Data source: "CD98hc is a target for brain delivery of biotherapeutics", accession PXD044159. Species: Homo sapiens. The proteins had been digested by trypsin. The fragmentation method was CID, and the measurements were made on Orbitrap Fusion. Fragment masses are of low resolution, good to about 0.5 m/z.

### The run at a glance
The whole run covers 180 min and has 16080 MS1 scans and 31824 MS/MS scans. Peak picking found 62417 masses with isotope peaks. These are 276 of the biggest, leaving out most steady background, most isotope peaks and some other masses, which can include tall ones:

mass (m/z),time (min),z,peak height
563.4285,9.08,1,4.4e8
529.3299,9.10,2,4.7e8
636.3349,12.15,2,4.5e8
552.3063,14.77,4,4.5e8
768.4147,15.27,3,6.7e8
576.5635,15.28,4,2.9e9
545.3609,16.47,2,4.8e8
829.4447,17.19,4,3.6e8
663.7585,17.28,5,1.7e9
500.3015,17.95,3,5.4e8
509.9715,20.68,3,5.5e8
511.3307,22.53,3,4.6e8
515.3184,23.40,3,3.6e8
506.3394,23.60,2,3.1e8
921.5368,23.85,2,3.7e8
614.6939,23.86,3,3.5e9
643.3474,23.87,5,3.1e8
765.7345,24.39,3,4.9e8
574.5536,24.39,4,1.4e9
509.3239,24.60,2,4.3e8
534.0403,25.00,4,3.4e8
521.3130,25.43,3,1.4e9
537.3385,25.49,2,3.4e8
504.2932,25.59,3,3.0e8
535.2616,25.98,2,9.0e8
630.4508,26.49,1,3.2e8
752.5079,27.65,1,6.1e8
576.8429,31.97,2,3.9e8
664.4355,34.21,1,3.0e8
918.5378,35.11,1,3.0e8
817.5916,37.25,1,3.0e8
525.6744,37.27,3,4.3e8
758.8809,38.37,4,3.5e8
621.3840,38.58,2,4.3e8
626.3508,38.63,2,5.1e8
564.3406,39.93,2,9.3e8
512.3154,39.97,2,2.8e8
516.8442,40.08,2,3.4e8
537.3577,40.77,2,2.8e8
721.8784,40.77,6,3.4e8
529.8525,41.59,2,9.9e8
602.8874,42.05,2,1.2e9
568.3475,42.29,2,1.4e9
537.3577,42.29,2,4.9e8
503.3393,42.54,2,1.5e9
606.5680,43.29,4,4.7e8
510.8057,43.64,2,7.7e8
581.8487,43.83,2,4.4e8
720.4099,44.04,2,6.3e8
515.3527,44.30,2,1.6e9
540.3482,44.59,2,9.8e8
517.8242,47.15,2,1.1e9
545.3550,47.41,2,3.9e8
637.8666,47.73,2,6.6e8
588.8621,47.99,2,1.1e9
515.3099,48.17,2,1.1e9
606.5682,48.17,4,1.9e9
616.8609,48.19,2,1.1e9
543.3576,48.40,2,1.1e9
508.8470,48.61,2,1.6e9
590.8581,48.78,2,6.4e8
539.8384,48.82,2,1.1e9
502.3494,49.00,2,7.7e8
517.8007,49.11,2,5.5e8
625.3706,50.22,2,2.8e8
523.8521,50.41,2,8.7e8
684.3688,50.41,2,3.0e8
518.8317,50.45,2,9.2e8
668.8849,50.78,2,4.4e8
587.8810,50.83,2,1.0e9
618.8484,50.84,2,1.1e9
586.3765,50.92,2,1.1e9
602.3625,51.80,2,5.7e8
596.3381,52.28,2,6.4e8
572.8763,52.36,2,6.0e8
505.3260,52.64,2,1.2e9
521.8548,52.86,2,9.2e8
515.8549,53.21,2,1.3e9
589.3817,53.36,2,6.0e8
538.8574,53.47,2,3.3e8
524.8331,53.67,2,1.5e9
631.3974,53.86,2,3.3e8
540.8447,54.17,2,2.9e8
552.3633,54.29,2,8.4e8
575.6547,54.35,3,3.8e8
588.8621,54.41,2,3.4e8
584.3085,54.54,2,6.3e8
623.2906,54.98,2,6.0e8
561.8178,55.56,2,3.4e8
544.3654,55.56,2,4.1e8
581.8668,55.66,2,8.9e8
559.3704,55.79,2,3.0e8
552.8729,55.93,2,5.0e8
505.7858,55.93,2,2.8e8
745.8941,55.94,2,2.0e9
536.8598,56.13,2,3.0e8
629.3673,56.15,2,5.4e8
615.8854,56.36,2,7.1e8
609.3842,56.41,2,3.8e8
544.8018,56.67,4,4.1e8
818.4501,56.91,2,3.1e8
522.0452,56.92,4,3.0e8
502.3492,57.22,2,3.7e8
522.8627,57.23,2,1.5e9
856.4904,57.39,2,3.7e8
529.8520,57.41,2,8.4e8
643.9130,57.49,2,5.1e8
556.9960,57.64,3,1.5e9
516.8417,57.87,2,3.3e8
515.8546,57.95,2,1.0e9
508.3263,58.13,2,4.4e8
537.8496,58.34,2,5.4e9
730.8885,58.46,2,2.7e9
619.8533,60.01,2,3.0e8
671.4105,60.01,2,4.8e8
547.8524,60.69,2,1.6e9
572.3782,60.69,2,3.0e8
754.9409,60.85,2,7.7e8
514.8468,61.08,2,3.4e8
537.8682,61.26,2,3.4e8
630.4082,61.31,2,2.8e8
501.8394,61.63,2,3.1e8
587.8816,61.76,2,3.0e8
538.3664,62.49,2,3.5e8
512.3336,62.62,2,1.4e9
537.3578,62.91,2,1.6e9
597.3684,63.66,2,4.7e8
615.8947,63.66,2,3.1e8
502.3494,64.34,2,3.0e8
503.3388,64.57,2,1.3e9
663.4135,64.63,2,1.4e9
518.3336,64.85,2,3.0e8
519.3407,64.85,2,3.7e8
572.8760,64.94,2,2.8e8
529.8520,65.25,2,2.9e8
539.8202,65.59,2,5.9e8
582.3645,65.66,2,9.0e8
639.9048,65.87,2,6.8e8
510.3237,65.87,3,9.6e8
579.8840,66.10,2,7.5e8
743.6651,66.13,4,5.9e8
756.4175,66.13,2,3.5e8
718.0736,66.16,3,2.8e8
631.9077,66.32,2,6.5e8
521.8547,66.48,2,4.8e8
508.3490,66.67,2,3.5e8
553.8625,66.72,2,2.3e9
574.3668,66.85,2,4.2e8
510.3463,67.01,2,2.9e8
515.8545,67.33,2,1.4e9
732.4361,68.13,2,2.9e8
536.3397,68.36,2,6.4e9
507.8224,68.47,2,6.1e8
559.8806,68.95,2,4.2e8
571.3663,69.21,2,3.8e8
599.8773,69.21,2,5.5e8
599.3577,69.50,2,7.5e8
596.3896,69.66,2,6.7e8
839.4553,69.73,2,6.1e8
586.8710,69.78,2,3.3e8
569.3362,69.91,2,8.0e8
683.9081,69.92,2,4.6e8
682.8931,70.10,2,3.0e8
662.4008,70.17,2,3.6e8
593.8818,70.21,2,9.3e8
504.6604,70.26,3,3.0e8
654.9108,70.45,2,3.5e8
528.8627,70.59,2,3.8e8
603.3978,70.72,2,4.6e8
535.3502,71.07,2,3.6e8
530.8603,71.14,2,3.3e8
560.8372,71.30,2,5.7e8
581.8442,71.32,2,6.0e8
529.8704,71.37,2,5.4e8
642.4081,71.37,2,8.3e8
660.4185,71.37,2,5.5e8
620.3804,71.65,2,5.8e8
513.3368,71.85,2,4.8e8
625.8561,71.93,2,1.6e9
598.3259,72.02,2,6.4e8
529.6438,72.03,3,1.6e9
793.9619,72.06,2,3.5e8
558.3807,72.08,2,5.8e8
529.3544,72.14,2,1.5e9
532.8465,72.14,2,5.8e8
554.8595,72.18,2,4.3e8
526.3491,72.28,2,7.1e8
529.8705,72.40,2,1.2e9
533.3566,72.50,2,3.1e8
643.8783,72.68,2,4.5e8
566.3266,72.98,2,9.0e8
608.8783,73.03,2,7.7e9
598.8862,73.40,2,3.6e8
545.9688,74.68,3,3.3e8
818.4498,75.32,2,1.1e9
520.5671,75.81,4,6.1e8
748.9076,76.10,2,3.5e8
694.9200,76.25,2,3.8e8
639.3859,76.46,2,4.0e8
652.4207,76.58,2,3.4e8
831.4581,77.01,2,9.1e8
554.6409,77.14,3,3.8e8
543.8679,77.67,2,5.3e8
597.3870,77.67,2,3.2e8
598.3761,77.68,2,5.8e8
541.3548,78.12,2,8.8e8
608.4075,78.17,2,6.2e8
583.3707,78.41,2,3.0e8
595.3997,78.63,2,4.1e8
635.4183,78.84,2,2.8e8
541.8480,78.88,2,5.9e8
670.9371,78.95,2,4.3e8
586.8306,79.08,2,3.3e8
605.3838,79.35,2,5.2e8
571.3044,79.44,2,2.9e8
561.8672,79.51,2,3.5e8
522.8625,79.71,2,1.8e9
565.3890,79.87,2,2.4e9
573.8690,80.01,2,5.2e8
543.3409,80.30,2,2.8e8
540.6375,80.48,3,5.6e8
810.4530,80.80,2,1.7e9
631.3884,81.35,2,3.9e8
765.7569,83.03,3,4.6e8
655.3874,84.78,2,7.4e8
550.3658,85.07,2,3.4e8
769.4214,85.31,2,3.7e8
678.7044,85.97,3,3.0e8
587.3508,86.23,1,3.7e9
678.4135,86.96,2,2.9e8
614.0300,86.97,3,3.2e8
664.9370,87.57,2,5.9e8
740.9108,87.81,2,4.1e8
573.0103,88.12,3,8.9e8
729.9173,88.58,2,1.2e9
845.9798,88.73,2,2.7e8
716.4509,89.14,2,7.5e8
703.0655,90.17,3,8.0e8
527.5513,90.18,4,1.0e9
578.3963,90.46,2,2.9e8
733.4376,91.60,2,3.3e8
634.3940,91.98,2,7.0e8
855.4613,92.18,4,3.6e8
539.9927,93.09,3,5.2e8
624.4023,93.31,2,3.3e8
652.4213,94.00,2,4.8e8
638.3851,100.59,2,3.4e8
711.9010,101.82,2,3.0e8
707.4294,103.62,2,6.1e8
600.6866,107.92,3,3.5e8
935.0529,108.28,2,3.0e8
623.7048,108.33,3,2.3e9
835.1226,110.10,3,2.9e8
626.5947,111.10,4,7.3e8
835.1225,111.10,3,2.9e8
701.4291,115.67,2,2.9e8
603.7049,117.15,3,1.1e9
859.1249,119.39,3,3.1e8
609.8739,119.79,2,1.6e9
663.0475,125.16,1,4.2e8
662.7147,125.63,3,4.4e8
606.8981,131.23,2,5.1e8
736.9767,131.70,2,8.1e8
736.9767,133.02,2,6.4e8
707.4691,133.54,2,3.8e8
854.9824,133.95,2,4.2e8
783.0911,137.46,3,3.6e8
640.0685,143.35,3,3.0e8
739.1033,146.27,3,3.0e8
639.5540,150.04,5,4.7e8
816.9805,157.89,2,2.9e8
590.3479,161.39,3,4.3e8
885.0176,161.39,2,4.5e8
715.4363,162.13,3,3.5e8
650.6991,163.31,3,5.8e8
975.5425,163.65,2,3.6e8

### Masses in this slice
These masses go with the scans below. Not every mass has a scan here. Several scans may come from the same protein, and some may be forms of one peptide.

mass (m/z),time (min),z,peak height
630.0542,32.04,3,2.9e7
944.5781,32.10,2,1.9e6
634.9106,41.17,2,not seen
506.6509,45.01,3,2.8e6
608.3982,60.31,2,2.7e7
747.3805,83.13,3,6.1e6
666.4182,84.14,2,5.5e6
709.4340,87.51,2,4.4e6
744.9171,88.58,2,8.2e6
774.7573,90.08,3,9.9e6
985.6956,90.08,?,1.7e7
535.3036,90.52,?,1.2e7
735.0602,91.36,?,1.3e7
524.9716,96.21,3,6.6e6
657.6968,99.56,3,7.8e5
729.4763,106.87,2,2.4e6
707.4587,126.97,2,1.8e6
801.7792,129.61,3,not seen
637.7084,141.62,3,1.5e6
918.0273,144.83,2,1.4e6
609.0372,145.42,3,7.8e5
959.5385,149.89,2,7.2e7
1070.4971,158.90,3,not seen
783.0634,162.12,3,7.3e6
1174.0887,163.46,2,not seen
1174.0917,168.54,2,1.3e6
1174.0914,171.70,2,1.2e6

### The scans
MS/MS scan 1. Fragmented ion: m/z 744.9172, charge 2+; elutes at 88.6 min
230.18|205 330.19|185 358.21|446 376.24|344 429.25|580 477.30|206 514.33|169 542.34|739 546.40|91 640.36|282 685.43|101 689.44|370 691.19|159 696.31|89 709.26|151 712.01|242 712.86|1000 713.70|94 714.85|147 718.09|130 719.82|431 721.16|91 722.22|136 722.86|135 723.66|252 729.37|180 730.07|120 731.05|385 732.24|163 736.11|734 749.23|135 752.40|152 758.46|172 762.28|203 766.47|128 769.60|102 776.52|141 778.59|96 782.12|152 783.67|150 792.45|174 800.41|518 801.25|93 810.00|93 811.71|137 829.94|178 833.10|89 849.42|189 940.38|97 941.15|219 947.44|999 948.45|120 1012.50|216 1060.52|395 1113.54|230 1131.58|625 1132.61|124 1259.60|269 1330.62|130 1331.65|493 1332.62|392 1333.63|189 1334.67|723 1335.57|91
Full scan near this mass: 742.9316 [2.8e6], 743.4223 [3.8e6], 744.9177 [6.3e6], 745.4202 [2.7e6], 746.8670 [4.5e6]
Shortlist:
- [TMT6plex]-QAIFC[Carbamidomethyl]YTK[TMT6plex] (confidence 99%)
Source protein: General transcription factor 3C polypeptide 3 (GTF3C3, Q9Y5Q9)
Interpreted peaks:
- 330.19: a(1)
- 358.21: b(1)
- 376.24: y(1)
- 429.25: b(2)
- 477.30: y(2)
- 514.33: a(3)
- 542.34: b(3)
- 640.36: y(3)
- 689.44: b(4)
- 736.11: p-H2O²⁺
- 800.41: y(4)
- 801.25: y(4) 13C
- 849.42: b(5)
- 947.44: y(5)
- 948.45: y(5) 13C
- 1012.50: b(6)
- 1060.52: y(6)
- 1113.54: b(7)
- 1131.58: y(7)
- 1132.61: y(7) 13C

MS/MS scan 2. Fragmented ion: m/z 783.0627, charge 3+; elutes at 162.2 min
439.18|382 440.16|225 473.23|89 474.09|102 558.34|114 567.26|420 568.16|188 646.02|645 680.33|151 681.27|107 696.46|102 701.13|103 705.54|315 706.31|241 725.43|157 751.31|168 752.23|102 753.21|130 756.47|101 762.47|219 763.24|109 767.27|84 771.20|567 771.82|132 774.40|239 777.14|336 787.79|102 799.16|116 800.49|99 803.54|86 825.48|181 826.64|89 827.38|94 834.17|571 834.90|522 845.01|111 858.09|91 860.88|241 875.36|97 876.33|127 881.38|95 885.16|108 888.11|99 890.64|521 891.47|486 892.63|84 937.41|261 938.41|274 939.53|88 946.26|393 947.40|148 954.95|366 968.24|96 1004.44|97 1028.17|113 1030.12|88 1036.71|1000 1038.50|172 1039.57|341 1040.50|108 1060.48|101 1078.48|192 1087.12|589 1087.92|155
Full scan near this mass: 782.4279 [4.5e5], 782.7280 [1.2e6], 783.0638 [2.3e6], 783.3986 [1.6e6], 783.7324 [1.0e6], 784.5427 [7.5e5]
Shortlist:
- [TMT6plex]-SLQWMAGGTFTGEALQYTR isolated at M+1 (confidence 50%)
- [TMT6plex]-SLQ[Deamidated]WMAGGTFTGEALQYTR (confidence 25%)
- [TMT6plex]-SLQWMAGGTFTGEALQ[Deamidated]YTR (confidence 5%)
- something else (confidence 20%)
Source protein: Collagen alpha-1(VI) chain (COL6A1, P12109), if the peptide is right
Interpreted peaks (first sequence):
- 439.18: y(3)
- 558.34: b(3)
- 567.26: y(4)
- 568.16: y(4) 13C
- 646.02: b(10)-H2O²⁺
- 680.33: y(5)
- 701.13: y(13)²⁺
- 705.54: b(11)²⁺
- 751.31: y(6)
- 752.23: y(6) 13C
- 834.17: b(14)²⁺
- 875.36: b(5)
- 890.64: b(15)²⁺
- 937.41: y(8)
- 946.26: b(6)
- 947.40: b(6) 13C
- 954.95: b(16)²⁺
- 1038.50: y(9)
- 1060.48: b(8)

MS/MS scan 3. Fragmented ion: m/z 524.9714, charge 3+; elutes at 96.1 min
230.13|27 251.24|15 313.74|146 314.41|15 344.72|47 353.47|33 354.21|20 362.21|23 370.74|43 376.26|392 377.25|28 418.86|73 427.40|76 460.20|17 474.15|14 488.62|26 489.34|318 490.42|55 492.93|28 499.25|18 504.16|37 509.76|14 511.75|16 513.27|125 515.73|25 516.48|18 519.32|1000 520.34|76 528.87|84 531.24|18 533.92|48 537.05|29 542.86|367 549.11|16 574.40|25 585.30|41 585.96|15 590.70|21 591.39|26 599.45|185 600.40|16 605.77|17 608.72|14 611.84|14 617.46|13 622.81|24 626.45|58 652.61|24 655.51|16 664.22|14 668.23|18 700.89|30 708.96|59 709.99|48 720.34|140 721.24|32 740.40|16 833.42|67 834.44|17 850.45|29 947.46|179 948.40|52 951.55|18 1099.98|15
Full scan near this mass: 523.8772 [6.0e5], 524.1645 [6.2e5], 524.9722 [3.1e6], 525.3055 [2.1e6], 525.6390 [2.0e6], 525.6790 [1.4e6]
Shortlist:
- [TMT6plex]-VMMELNHLK[TMT6plex] (confidence 99%)
Source protein: EMILIN-2 (EMILIN2, Q9BXX0)
Interpreted peaks:
- 313.74: y(3)²⁺
- 370.74: y(4)²⁺
- 376.26: y(1)
- 377.25: y(1) 13C
- 427.40: y(5)²⁺
- 489.34: y(2)
- 490.42: y(2) 13C
- 519.32: p-H2O³⁺
- 542.86: b(7)²⁺
- 591.39: b(3)
- 599.45: b(8)²⁺
- 622.81: y(8)²⁺
- 626.45: y(3)
- 720.34: b(4)
- 721.24: b(4) 13C
- 740.40: y(4)
- 833.42: b(5)
- 834.44: b(5) 13C
- 947.46: b(6)
- 948.40: b(6) 13C

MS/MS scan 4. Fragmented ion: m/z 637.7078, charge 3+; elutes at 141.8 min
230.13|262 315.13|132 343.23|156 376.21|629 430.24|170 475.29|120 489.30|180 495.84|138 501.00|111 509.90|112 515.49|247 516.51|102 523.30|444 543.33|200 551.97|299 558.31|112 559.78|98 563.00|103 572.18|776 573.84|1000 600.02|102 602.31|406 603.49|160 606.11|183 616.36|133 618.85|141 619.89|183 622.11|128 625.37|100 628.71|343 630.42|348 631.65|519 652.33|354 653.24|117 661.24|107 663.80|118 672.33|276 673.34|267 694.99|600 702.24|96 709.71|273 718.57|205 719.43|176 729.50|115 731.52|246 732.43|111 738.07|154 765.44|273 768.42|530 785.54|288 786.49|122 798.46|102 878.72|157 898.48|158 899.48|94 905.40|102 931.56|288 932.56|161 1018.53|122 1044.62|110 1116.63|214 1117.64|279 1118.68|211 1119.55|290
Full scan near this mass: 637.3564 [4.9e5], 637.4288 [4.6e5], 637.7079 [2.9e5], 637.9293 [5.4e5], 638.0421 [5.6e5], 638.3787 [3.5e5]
Shortlist:
- [TMT6plex]-RDFLSGIQIEFK[TMT6plex] (confidence 99%)
Source protein: Intermembrane lipid transfer protein VPS13C (VPS13C, Q709C8)
Interpreted peaks:
- 376.21: y(1)
- 509.90: b(7)²⁺
- 523.30: y(2)
- 573.84: b(8)²⁺
- 630.42: b(9)²⁺
- 631.65: p-H2O³⁺
- 652.33: y(3)
- 653.24: y(3) 13C
- 694.99: b(10)²⁺
- 765.44: y(4)
- 768.42: b(11)²⁺
- 905.40: b(6)
- 1018.53: b(7)

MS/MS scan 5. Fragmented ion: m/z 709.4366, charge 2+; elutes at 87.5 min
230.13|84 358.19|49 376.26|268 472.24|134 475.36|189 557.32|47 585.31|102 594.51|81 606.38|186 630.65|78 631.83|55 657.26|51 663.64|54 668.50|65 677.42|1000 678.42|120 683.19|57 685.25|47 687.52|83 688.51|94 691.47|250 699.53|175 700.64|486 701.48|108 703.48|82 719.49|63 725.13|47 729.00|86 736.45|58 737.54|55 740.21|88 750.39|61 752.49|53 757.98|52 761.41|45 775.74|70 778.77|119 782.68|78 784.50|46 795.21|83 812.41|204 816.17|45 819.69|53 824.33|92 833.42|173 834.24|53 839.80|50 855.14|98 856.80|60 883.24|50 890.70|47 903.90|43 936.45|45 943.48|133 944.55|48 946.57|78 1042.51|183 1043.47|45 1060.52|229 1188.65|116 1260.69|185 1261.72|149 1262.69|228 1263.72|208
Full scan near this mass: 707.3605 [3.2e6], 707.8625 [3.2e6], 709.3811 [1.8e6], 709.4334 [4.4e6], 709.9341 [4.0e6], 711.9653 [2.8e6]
Shortlist:
- [TMT6plex]-QNINIMVK[TMT6plex] (confidence 99%)
Source protein: Intermembrane lipid transfer protein VPS13C (VPS13C, Q709C8)
Interpreted peaks:
- 376.26: y(1)
- 472.24: b(2)
- 475.36: y(2)
- 557.32: a(3)
- 585.31: b(3)
- 606.38: y(3)
- 700.64: p-H2O²⁺
- 719.49: y(4)
- 784.50: a(5)
- 812.41: b(5)
- 833.42: y(5)
- 834.24: y(5) 13C
- 943.48: b(6)
- 944.55: b(6) 13C
- 946.57: y(6)
- 1042.51: b(7)
- 1060.52: y(7)

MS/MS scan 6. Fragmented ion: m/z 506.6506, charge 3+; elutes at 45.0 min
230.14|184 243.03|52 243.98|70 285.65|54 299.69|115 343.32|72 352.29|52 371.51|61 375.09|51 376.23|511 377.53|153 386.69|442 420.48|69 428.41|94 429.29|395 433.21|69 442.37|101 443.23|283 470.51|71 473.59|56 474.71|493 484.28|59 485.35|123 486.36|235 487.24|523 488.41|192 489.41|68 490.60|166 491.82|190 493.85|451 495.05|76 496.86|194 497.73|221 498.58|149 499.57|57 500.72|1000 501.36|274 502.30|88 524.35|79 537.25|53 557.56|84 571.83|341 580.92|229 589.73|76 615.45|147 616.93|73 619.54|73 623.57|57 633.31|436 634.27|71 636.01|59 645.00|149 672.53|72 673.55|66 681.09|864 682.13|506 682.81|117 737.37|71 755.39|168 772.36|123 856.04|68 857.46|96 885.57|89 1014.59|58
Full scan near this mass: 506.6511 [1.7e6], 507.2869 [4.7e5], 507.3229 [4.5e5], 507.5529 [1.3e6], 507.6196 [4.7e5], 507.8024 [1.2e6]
Shortlist:
- [TMT6plex]-RVISSIEQK[TMT6plex] (confidence 50%)
- [TMT6plex]-RVLSSIEQK[TMT6plex] (confidence 50%)
I/L variants: identical fragment masses.
Source protein: 14-3-3 protein beta/alpha (YWHAB, P31946) (or a close relative)
Interpreted peaks (first sequence):
- 299.69: b(3)²⁺
- 343.32: b(4)²⁺
- 376.23: y(1)
- 386.69: b(5)²⁺
- 443.23: b(6)²⁺
- 485.35: b(2)
- 486.36: y(2)-H2O
- 500.72: p-H2O³⁺
- 571.83: b(8)²⁺
- 633.31: y(3)
- 634.27: y(3) 13C
- 772.36: b(5)
- 885.57: b(6)
- 1014.59: b(7)

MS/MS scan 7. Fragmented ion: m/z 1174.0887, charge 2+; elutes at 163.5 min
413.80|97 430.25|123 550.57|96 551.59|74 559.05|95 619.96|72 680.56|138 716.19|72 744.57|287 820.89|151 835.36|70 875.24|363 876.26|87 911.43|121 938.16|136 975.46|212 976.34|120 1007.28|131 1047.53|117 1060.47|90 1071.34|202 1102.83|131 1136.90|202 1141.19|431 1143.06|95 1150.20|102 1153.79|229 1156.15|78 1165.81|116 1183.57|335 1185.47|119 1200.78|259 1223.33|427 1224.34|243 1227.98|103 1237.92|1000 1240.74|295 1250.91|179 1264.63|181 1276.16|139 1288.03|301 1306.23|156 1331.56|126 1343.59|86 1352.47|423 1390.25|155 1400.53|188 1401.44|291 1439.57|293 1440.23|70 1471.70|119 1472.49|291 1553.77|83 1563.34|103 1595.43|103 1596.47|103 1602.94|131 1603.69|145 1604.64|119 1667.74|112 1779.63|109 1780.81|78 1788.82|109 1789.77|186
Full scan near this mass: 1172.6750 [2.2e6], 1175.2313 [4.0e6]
Shortlist:
- [TMT6plex]-SLQWMAGGTFTGEALQYTR isolated at M+1 (confidence 80%)
- something else (confidence 20%)
Source protein: Collagen alpha-1(VI) chain (COL6A1, P12109), if the peptide is right
Interpreted peaks:
- 430.25: b(2)
- 716.19: a(4)
- 875.24: b(5)
- 876.26: b(5) 13C
- 975.46: a(7)
- 1060.47: b(8)
- 1185.47: y(10)
- 1343.59: y(12)
- 1400.53: y(13)
- 1471.70: y(14)
- 1779.63: b(15)
- 1780.81: b(15) 13C
- 1788.82: y(16)

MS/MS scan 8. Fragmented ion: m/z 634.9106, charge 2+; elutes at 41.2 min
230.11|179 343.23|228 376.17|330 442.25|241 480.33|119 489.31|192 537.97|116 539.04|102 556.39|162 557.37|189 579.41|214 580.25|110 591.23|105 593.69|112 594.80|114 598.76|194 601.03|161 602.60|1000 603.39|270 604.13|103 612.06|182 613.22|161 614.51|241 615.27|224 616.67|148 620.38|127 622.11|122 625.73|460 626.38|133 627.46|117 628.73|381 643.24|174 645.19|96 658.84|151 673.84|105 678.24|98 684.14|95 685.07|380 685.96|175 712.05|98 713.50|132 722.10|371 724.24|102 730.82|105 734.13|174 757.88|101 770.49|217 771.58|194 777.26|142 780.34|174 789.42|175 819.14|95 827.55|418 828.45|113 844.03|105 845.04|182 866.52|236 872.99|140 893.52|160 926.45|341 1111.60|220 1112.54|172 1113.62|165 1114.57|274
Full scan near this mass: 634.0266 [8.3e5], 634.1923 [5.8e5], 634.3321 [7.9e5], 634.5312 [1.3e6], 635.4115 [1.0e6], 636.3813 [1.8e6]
Shortlist:
- [TMT6plex]-LVGGSHLK[TMT6plex] (confidence 99%)
Source protein: Collagen alpha-1(VI) chain (COL6A1, P12109)
Interpreted peaks:
- 343.23: b(1)
- 376.17: y(1)
- 442.25: b(2)
- 489.31: y(2)
- 556.39: b(4)
- 625.73: p-H2O²⁺
- 626.38: y(3)
- 643.24: b(5)
- 713.50: y(4)
- 770.49: y(5)
- 780.34: b(6)
- 827.55: y(6)
- 828.45: y(6) 13C
- 893.52: b(7)
- 926.45: y(7)

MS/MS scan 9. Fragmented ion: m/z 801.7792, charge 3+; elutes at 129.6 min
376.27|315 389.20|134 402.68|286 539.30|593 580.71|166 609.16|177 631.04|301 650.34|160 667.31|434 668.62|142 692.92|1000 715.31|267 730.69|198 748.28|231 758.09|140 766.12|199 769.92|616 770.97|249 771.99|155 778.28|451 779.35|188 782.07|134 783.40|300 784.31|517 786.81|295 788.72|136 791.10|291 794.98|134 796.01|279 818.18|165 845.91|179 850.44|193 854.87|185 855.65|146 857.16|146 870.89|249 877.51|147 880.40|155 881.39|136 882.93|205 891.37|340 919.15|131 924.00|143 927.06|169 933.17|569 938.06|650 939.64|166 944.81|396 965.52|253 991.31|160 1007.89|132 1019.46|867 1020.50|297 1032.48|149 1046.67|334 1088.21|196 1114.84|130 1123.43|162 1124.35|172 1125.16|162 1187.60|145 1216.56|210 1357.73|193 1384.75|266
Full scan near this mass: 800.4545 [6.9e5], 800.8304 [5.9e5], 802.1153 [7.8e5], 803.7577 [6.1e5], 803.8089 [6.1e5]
Shortlist:
- [TMT6plex]-C[Carbamidomethyl]QLFIQPAGILEHQYK[TMT6plex] (confidence 99%)
Source protein: Intermembrane lipid transfer protein VPS13C (VPS13C, Q709C8)
Interpreted peaks:
- 376.27: y(1)
- 402.68: y(4)²⁺
- 539.30: y(2)
- 667.31: y(3)
- 692.92: y(10)²⁺
- 778.28: b(4)
- 779.35: b(4) 13C
- 796.01: p-H2O³⁺
- 891.37: b(5)
- 924.00: b(14)-H2O²⁺
- 933.17: b(14)²⁺
- 1019.46: b(6)
- 1020.50: b(6) 13C
- 1046.67: y(6)
- 1187.60: b(8)
- 1216.56: y(8)
- 1357.73: b(10)
- 1384.75: y(10)

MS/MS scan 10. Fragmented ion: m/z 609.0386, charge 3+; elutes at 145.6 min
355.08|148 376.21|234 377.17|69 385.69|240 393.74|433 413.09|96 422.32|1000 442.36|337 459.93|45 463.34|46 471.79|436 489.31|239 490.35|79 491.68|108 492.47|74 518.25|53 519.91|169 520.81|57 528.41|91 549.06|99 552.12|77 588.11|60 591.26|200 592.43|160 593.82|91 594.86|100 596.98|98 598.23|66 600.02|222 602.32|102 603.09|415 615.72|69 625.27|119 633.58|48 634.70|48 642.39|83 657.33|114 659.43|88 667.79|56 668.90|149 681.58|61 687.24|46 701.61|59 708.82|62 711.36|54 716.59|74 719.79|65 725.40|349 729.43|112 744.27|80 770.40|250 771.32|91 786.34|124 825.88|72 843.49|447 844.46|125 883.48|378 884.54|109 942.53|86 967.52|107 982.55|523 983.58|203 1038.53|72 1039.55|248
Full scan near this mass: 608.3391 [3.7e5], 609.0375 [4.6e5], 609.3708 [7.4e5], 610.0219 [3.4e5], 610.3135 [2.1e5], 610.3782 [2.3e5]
Shortlist:
- [TMT6plex]-GLEQLLVGGSH[Oxidation]LK[TMT6plex] (confidence 90%)
Source protein: Collagen alpha-1(VI) chain (COL6A1, P12109)
Interpreted peaks:
- 376.21: y(1)
- 377.17: y(1) 13C
- 393.74: y(5)²⁺
- 422.32: y(6)²⁺
- 442.36: b(6)²⁺
- 471.79: y(7)²⁺
- 489.31: y(2)
- 490.35: y(2) 13C
- 491.68: b(7)²⁺
- 528.41: y(8)²⁺
- 549.06: b(9)²⁺
- 603.09: p-H2O³⁺
- 642.39: y(3)
- 657.33: b(4)
- 668.90: b(11)²⁺
- 711.36: y(4)-H2O
- 725.40: b(12)²⁺
- 729.43: y(4)
- 770.40: b(5)
- 771.32: b(5) 13C
- 786.34: y(5)
- 843.49: y(6)
- 844.46: y(6) 13C
- 883.48: b(6)
- 884.54: b(6) 13C
- 942.53: y(7)
- 982.55: b(7)
- 983.58: b(7) 13C
- 1038.53: y(8)-NH3
- 1039.55: b(8)

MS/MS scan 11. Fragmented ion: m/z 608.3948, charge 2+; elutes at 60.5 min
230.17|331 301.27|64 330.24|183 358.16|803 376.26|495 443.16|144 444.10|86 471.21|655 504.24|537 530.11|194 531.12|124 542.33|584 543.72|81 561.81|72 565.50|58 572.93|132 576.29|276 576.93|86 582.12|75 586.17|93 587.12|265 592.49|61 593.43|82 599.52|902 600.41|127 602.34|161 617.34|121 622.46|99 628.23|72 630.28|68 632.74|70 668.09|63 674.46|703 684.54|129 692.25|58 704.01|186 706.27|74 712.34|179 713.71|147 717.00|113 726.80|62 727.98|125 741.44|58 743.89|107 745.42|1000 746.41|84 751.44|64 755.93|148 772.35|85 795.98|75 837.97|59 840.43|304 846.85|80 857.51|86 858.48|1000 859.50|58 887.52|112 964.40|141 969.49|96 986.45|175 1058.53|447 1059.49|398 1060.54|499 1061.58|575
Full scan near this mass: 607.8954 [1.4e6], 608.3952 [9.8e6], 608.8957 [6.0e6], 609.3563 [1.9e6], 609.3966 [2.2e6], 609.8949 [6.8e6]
Shortlist:
- [TMT6plex]-QIAGLQK[TMT6plex] (confidence 99%)
Source protein: PTB domain-containing engulfment adapter protein 1 (GULP1, Q9UBP9)
Interpreted peaks:
- 330.24: a(1)
- 358.16: b(1)
- 376.26: y(1)
- 443.16: a(2)
- 471.21: b(2)
- 504.24: y(2)
- 542.33: b(3)
- 599.52: p-H2O²⁺
- 617.34: y(3)
- 674.46: y(4)
- 712.34: b(5)
- 745.42: y(5)
- 746.41: y(5) 13C
- 840.43: b(6)
- 858.48: y(6)
- 859.50: y(6) 13C

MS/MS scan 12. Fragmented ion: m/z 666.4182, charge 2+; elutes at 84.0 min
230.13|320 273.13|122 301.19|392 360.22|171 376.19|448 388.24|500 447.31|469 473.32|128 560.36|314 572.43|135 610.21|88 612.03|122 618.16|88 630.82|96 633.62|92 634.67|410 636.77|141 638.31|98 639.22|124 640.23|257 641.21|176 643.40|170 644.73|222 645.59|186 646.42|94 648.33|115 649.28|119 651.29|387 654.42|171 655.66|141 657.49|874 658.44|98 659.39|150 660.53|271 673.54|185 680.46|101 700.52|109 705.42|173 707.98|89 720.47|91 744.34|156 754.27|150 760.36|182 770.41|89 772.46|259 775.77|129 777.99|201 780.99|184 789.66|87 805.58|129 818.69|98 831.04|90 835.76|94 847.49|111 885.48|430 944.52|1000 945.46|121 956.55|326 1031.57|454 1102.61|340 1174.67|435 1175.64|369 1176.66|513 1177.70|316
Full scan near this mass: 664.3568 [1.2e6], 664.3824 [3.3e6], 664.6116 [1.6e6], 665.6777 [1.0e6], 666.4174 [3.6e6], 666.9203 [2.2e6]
Shortlist:
- [TMT6plex]-ASPSSLLAK[TMT6plex] (confidence 99%)
Source protein: Transmembrane protein 94 (TMEM94, Q12767)
Interpreted peaks:
- 273.13: a(1)
- 301.19: b(1)
- 360.22: a(2)
- 376.19: y(1)
- 388.24: b(2)
- 447.31: y(2)
- 560.36: y(3)
- 572.43: b(4)
- 657.49: p-H2O²⁺
- 659.39: b(5)
- 673.54: y(4)
- 760.36: y(5)
- 772.46: b(6)
- 847.49: y(6)
- 885.48: b(7)
- 944.52: y(7)
- 945.46: y(7) 13C
- 956.55: b(8)
- 1031.57: y(8)

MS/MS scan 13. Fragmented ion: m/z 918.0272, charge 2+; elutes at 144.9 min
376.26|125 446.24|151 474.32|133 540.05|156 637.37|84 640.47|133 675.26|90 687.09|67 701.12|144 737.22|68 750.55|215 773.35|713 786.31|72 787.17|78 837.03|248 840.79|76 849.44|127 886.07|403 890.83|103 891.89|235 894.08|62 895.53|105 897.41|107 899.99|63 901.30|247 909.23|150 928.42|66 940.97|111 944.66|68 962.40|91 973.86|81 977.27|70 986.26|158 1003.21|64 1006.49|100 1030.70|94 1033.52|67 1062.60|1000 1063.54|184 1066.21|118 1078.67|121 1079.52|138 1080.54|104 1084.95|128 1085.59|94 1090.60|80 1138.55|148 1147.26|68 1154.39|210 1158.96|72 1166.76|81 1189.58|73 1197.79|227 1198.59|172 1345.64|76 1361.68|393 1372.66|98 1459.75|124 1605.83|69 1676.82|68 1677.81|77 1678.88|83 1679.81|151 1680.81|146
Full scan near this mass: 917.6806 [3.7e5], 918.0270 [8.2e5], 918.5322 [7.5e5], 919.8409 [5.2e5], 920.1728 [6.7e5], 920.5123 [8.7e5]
Shortlist:
- [TMT6plex]-PFPSDGGVVLFNK[TMT6plex] (confidence 99%)
Source protein: EMILIN-2 (EMILIN2, Q9BXX0)
Interpreted peaks:
- 376.26: y(1)
- 446.24: a(2)
- 474.32: b(2)
- 637.37: y(3)
- 750.55: y(4)
- 773.35: b(5)
- 849.44: y(5)
- 909.23: p-H2O²⁺
- 1062.60: y(8)
- 1063.54: y(8) 13C
- 1085.59: b(9)
- 1345.64: b(11)
- 1361.68: y(11)
- 1459.75: b(12)

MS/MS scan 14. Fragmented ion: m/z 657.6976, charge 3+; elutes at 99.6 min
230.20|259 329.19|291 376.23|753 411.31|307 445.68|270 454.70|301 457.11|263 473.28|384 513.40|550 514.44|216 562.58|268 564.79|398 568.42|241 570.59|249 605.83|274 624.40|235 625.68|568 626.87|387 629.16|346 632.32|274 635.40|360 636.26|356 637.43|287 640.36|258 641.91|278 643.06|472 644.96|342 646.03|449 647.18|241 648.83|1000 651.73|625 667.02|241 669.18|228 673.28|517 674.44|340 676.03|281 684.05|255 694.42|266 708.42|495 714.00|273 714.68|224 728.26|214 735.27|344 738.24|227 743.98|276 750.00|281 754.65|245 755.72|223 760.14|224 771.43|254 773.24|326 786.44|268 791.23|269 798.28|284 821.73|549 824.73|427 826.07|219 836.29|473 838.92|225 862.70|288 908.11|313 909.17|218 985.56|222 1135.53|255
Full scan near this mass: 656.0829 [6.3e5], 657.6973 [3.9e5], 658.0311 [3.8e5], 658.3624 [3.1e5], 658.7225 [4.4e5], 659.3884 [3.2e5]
Shortlist:
- [TMT6plex]-TLTYLSQVYC[Carbamidomethyl]HK[TMT6plex] (confidence 99%)
Source protein: GPI-N-acetylgalactosamine transferase PGAP4 (PGAP4, Q9BRR3)
Interpreted peaks:
- 376.23: y(1)
- 445.68: b(6)-H2O²⁺
- 454.70: b(6)²⁺
- 513.40: y(2)
- 514.44: y(2) 13C
- 568.42: b(8)²⁺
- 632.32: y(8)²⁺
- 651.73: p-H2O³⁺
- 673.28: y(3)
- 708.42: b(4)
- 714.00: y(9)²⁺
- 798.28: b(11)²⁺
- 836.29: y(4)
- 1135.53: b(8)

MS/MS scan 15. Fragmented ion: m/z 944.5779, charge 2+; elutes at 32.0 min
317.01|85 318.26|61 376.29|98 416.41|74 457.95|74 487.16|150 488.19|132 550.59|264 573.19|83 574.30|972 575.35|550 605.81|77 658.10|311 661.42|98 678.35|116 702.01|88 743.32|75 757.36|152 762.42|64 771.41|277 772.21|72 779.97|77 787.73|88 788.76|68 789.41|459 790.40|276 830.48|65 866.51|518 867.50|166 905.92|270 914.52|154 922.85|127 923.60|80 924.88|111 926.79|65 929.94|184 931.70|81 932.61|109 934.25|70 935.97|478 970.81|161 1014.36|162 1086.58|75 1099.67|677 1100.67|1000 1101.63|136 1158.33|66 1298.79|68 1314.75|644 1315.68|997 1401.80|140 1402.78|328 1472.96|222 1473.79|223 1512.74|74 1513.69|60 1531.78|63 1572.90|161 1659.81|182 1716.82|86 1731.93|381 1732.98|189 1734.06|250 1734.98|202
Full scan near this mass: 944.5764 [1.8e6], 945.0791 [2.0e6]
Shortlist:
- [TMT6plex]-SVASSQPAK[TMT6plex]PTK[TMT6plex] (confidence 99%)
Source protein: Tight junction protein 1 (TJP1, Q07157)
Interpreted peaks:
- 376.29: y(1)
- 416.41: b(2)
- 487.16: b(3)
- 550.59: y(6)²⁺
- 574.30: y(3) or b(4)
- 658.10: y(8)²⁺ or b(9)²⁺
- 661.42: b(5)
- 771.41: b(6)-H2O
- 789.41: b(6)
- 790.40: b(6) 13C
- 914.52: y(4)-NH3
- 931.70: y(4)
- 935.97: p-H2O²⁺
- 1099.67: y(6)
- 1314.75: y(8)
- 1401.80: y(9)
- 1472.96: y(10)
- 1473.79: y(10) 13C
- 1512.74: b(11)
- 1513.69: b(11) 13C

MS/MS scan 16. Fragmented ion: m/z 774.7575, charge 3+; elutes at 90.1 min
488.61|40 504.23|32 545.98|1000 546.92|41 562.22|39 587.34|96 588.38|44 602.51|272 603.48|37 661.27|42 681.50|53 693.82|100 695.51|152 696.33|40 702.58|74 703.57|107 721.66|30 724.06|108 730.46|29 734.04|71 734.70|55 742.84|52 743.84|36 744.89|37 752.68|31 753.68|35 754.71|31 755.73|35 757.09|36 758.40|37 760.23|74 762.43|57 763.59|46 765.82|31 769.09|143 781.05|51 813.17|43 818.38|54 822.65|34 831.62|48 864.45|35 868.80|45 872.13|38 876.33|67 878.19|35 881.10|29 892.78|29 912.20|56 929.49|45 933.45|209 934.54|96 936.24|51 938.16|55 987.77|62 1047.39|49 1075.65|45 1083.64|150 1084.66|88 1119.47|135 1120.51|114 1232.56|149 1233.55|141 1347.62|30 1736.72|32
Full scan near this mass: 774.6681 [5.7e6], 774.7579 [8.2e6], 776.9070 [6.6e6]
Shortlist:
- [TMT6plex]-K[TMT6plex]PQYDIWGNTVNVSSR (confidence 99%)
Source protein: Adenylate cyclase type 6 (ADCY6, O43306)
Interpreted peaks:
- 545.98: b(5)²⁺
- 562.22: y(5)
- 587.34: b(1)
- 588.38: b(1) 13C
- 602.51: b(6)²⁺
- 661.27: y(6)
- 695.51: b(7)²⁺
- 724.06: b(8)²⁺
- 755.73: y(13)²⁺
- 762.43: y(7)
- 769.09: p-H2O³⁺
- 781.05: b(9)²⁺
- 831.62: b(10)²⁺
- 876.33: y(8)
- 881.10: b(11)²⁺
- 933.45: y(9)
- 934.54: y(9) 13C
- 938.16: b(12)²⁺
- 1119.47: y(10)
- 1120.51: y(10) 13C
- 1232.56: y(11)
- 1233.55: y(11) 13C
- 1347.62: y(12)

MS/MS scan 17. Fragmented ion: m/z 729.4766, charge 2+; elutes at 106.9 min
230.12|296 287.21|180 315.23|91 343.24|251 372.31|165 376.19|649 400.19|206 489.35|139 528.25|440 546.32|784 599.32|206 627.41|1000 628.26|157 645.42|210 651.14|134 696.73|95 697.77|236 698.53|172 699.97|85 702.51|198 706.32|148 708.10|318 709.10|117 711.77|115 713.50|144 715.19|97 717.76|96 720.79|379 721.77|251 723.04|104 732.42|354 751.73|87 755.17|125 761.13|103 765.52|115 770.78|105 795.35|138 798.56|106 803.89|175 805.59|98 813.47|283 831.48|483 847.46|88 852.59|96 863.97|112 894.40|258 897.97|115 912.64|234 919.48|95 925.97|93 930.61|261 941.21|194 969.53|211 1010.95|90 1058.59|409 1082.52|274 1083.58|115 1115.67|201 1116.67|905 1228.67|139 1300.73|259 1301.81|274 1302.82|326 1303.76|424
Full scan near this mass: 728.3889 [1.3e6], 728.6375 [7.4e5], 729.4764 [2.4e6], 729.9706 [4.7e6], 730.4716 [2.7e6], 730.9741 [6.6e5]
Shortlist:
- [TMT6plex]-GIQVVSVGIK[TMT6plex] (confidence 99%)
Source protein: Collagen alpha-1(VI) chain (COL6A1, P12109)
Interpreted peaks:
- 287.21: b(1)
- 372.31: a(2)
- 376.19: y(1)
- 400.19: b(2)
- 489.35: y(2)
- 528.25: b(3)
- 546.32: y(3)
- 599.32: a(4)
- 627.41: b(4) or y(4)-H2O
- 645.42: y(4)
- 720.79: p-H2O²⁺
- 732.42: y(5)
- 795.35: b(6)-H2O
- 813.47: b(6)
- 831.48: y(6)
- 912.64: b(7) or y(7)-H2O
- 930.61: y(7)
- 969.53: b(8)
- 1058.59: y(8)
- 1082.52: b(9)
- 1083.58: b(9) 13C

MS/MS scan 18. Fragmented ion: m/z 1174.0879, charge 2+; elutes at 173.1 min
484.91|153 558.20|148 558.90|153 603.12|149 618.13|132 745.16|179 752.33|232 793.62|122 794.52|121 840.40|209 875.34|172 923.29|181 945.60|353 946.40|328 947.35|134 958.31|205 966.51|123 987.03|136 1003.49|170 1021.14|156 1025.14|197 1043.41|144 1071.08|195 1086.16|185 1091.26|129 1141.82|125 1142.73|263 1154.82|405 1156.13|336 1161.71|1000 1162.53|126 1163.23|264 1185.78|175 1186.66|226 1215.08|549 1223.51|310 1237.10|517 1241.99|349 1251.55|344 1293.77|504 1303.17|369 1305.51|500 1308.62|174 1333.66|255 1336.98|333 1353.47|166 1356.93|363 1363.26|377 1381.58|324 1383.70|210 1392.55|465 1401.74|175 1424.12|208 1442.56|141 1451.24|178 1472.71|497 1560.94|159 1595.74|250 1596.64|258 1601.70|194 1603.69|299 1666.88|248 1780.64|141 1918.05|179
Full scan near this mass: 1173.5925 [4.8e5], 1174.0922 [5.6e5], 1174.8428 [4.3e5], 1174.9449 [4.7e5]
Shortlist:
- [TMT6plex]-SLQWMAGGTFTGEALQ[Deamidated]YTR (confidence 85%)
- something else (confidence 15%)
Source protein: Collagen alpha-1(VI) chain (COL6A1, P12109)
Interpreted peaks:
- 558.20: b(3)
- 752.33: y(6)
- 875.34: b(5)
- 1003.49: b(7)
- 1043.41: b(8)-NH3
- 1161.71: b(9)
- 1162.53: b(9) 13C
- 1186.66: y(10)
- 1308.62: b(10)
- 1383.70: y(13)-H2O
- 1401.74: y(13)
- 1472.71: y(14)
- 1595.74: b(13)
- 1596.64: b(13) 13C
- 1603.69: y(15)
- 1666.88: b(14)

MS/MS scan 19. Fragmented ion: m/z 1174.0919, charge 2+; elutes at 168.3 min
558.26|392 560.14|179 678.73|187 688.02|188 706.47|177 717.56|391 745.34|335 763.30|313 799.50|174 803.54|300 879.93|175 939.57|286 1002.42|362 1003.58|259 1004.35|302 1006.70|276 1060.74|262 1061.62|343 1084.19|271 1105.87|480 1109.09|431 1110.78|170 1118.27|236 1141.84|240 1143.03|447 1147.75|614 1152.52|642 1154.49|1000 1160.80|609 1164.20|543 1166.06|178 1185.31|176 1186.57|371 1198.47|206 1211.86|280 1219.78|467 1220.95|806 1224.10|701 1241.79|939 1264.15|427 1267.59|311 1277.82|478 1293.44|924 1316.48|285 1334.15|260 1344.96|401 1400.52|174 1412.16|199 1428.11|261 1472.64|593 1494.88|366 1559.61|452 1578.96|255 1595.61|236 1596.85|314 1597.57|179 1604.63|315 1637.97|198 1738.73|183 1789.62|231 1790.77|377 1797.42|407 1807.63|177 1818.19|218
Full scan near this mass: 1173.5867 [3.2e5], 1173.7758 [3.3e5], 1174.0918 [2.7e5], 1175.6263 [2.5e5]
Shortlist: not identified

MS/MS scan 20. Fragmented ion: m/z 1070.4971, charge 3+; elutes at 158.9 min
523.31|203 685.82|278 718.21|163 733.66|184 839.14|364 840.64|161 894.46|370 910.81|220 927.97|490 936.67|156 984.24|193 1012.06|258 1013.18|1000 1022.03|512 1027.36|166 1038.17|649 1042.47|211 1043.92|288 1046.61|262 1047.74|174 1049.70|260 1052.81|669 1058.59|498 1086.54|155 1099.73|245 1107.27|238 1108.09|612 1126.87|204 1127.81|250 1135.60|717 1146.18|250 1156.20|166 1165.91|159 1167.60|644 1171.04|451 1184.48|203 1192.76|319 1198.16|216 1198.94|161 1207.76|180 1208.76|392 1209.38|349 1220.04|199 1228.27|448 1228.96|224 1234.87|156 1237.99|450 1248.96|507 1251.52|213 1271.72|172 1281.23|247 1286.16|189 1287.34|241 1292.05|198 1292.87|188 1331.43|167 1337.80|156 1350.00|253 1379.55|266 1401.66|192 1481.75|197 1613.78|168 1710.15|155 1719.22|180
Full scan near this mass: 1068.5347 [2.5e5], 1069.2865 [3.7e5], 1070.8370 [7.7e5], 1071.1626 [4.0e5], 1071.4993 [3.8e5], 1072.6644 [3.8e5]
Shortlist:
- [Acetyl]-SLFGTTSGFGTSGTSMFGSATTDNHNPMK[TMT6plex] (confidence 90%)
Source protein: mRNA export factor RAE1 (RAE1, P78406)
Interpreted peaks:
- 718.21: y(4) or b(7)-H2O
- 1013.18: y(17)²⁺ or b(21)²⁺
- 1107.27: y(19)²⁺
- 1135.60: y(20)²⁺
- 1167.60: b(12)-H2O or y(8)-H2O
- 1208.76: y(21)²⁺
- 1281.23: y(23)²⁺
- 1331.43: y(24)²⁺
- 1401.66: y(26)-H2O²⁺

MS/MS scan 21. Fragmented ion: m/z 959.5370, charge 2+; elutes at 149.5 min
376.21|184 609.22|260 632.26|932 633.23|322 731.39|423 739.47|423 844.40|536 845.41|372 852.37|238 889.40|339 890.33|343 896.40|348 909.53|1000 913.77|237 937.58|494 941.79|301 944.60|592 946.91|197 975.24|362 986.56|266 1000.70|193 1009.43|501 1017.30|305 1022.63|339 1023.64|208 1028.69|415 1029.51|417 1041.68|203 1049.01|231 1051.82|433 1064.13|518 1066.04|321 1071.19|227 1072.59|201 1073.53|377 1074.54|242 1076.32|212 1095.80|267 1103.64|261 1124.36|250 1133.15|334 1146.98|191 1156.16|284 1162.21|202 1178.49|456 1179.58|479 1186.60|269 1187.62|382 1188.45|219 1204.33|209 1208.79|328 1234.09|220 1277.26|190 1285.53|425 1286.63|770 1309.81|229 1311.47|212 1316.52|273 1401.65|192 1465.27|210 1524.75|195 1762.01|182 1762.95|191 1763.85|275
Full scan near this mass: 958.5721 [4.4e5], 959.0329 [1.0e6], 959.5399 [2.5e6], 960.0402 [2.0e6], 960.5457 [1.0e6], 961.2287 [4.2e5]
Shortlist:
- [TMT6plex]-SYETWIGIYTVK[TMT6plex] (confidence 99%)
Source protein: Mammalian ependymin-related protein 1 (EPDR1, Q9UM22)
Interpreted peaks:
- 376.21: y(1)
- 609.22: b(3)
- 739.47: y(4)
- 852.37: y(5)
- 896.40: b(5)
- 909.53: y(6)
- 1009.43: b(6)
- 1022.63: y(7)
- 1023.64: y(7) 13C
- 1179.58: b(8)
- 1208.79: y(8)
- 1309.81: y(9)
- 1524.75: b(11)-H2O

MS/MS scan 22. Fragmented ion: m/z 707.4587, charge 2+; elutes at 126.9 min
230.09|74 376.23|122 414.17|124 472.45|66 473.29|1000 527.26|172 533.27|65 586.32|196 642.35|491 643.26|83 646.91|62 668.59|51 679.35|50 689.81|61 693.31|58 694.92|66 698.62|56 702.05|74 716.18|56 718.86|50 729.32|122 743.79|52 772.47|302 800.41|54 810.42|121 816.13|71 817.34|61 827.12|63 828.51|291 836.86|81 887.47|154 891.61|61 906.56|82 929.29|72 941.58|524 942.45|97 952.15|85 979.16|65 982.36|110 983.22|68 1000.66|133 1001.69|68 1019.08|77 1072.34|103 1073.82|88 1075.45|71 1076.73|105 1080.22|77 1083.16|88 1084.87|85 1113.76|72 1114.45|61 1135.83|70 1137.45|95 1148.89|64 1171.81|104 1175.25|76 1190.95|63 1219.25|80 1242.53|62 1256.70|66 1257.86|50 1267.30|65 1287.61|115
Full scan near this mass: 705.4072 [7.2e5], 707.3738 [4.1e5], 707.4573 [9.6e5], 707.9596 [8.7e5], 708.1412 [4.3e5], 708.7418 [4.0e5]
Shortlist:
- [TMT6plex]-ALIDSVIPK[TMT6plex] (confidence 99%)
Source protein: Caspase-1 (CASP1, P29466) (or a close relative)
Interpreted peaks:
- 376.23: y(1)
- 414.17: b(2)
- 473.29: y(2)
- 527.26: b(3)
- 586.32: y(3)
- 642.35: b(4)
- 643.26: b(4) 13C
- 729.32: b(5)
- 772.47: y(5)
- 810.42: b(6)-H2O
- 828.51: b(6)
- 887.47: y(6)
- 941.58: b(7)
- 942.45: b(7) 13C
- 1000.66: y(7)
- 1001.69: y(7) 13C
- 1113.76: y(8)

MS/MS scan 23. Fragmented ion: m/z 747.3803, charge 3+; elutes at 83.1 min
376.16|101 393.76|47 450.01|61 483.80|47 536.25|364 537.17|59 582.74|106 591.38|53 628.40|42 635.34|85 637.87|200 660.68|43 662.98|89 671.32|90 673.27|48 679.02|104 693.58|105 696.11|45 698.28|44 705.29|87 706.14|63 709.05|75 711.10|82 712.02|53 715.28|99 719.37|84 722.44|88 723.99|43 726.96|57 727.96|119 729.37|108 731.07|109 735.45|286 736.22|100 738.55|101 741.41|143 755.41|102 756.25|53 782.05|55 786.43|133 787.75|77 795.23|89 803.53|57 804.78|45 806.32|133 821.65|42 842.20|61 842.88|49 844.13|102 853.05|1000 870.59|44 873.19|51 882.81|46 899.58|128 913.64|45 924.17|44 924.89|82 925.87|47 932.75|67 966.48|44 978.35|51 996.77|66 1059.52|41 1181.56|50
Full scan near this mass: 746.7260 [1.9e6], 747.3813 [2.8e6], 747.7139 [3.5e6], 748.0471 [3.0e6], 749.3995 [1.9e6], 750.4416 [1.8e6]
Shortlist:
- [TMT6plex]-SPSTAILC[Carbamidomethyl]NTC[Carbamidomethyl]GNVC[Carbamidomethyl]K[TMT6plex] (confidence 99%)
Source protein: Actin-binding LIM protein 2 (ABLIM2, Q6H8Q1)
Interpreted peaks:
- 376.16: y(1)
- 536.25: y(2)
- 537.17: y(2) 13C
- 591.38: y(8)²⁺
- 635.34: y(3)
- 637.87: b(10)²⁺
- 671.32: y(9)²⁺
- 673.27: b(5)
- 727.96: y(10)²⁺
- 741.41: p-H2O³⁺
- 786.43: b(6)
- 803.53: b(13)²⁺
- 806.32: y(5)
- 844.13: b(14)-H2O²⁺
- 853.05: b(14)²⁺
- 870.59: y(13)²⁺
- 899.58: b(7)
- 966.48: y(6)
- 1059.52: b(8)
- 1181.56: y(8)

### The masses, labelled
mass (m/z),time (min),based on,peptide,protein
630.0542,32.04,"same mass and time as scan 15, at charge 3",[TMT6plex]-SVASSQPAK[TMT6plex]PTK[TMT6plex],TJP1
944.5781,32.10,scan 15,[TMT6plex]-SVASSQPAK[TMT6plex]PTK[TMT6plex],TJP1
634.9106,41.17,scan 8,[TMT6plex]-LVGGSHLK[TMT6plex],COL6A1
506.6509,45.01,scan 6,[TMT6plex]-RVISSIEQK[TMT6plex] (I or L uncertain),YWHAB (or a close relative)
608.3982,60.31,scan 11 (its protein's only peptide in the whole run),[TMT6plex]-QIAGLQK[TMT6plex],GULP1 (rests on one peptide)
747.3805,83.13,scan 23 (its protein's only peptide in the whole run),[TMT6plex]-SPSTAILC[Carbamidomethyl]NTC[Carbamidomethyl]GNVC[Carbamidomethyl]K[TMT6plex],ABLIM2 (rests on one peptide)
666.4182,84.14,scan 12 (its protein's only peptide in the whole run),[TMT6plex]-ASPSSLLAK[TMT6plex],TMEM94 (rests on one peptide)
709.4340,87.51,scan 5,[TMT6plex]-QNINIMVK[TMT6plex],VPS13C
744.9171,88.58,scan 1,[TMT6plex]-QAIFC[Carbamidomethyl]YTK[TMT6plex],GTF3C3
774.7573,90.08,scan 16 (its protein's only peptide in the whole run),[TMT6plex]-K[TMT6plex]PQYDIWGNTVNVSSR,ADCY6 (rests on one peptide)
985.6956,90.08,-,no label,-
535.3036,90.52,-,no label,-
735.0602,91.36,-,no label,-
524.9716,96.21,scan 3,[TMT6plex]-VMMELNHLK[TMT6plex],EMILIN2
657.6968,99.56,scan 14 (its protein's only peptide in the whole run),[TMT6plex]-TLTYLSQVYC[Carbamidomethyl]HK[TMT6plex],PGAP4 (rests on one peptide)
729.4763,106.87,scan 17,[TMT6plex]-GIQVVSVGIK[TMT6plex],COL6A1
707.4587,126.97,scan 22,[TMT6plex]-ALIDSVIPK[TMT6plex],CASP1 (or a close relative)
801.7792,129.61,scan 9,[TMT6plex]-C[Carbamidomethyl]QLFIQPAGILEHQYK[TMT6plex],VPS13C
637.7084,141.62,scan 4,[TMT6plex]-RDFLSGIQIEFK[TMT6plex],VPS13C
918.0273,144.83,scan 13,[TMT6plex]-PFPSDGGVVLFNK[TMT6plex],EMILIN2
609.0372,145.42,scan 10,[TMT6plex]-GLEQLLVGGSH[Oxidation]LK[TMT6plex],COL6A1
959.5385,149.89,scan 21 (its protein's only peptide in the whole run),[TMT6plex]-SYETWIGIYTVK[TMT6plex],EPDR1 (rests on one peptide)
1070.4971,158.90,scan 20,[Acetyl]-SLFGTTSGFGTSGTSMFGSATTDNHNPMK[TMT6plex],RAE1
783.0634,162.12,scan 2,[TMT6plex]-SLQWMAGGTFTGEALQYTR isolated at M+1 (uncertain),"COL6A1, if the peptide is right"
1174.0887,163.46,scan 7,[TMT6plex]-SLQWMAGGTFTGEALQYTR isolated at M+1 (uncertain),"COL6A1, if the peptide is right"
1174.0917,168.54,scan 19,no label,-
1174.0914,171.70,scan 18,[TMT6plex]-SLQWMAGGTFTGEALQ[Deamidated]YTR,COL6A1

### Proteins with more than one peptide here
- Scans 3 and 13: 2 peptides of EMILIN-2 (EMILIN2, Q9BXX0). These scans cover residues 535-543 and 916-928 of its 1053 residues.
- Scans 4, 5 and 9: 3 peptides of Intermembrane lipid transfer protein VPS13C (VPS13C, Q709C8). These scans cover residues 2191-2198, 2588-2603 and 3181-3192 of its 3753 residues.
- Scans 8, 10, 17 and 18: 4 peptides of Collagen alpha-1(VI) chain (COL6A1, P12109). These scans cover residues 136-148, 693-711 and 748-757 of its 1028 residues. Scans 2 and 7 may belong here too.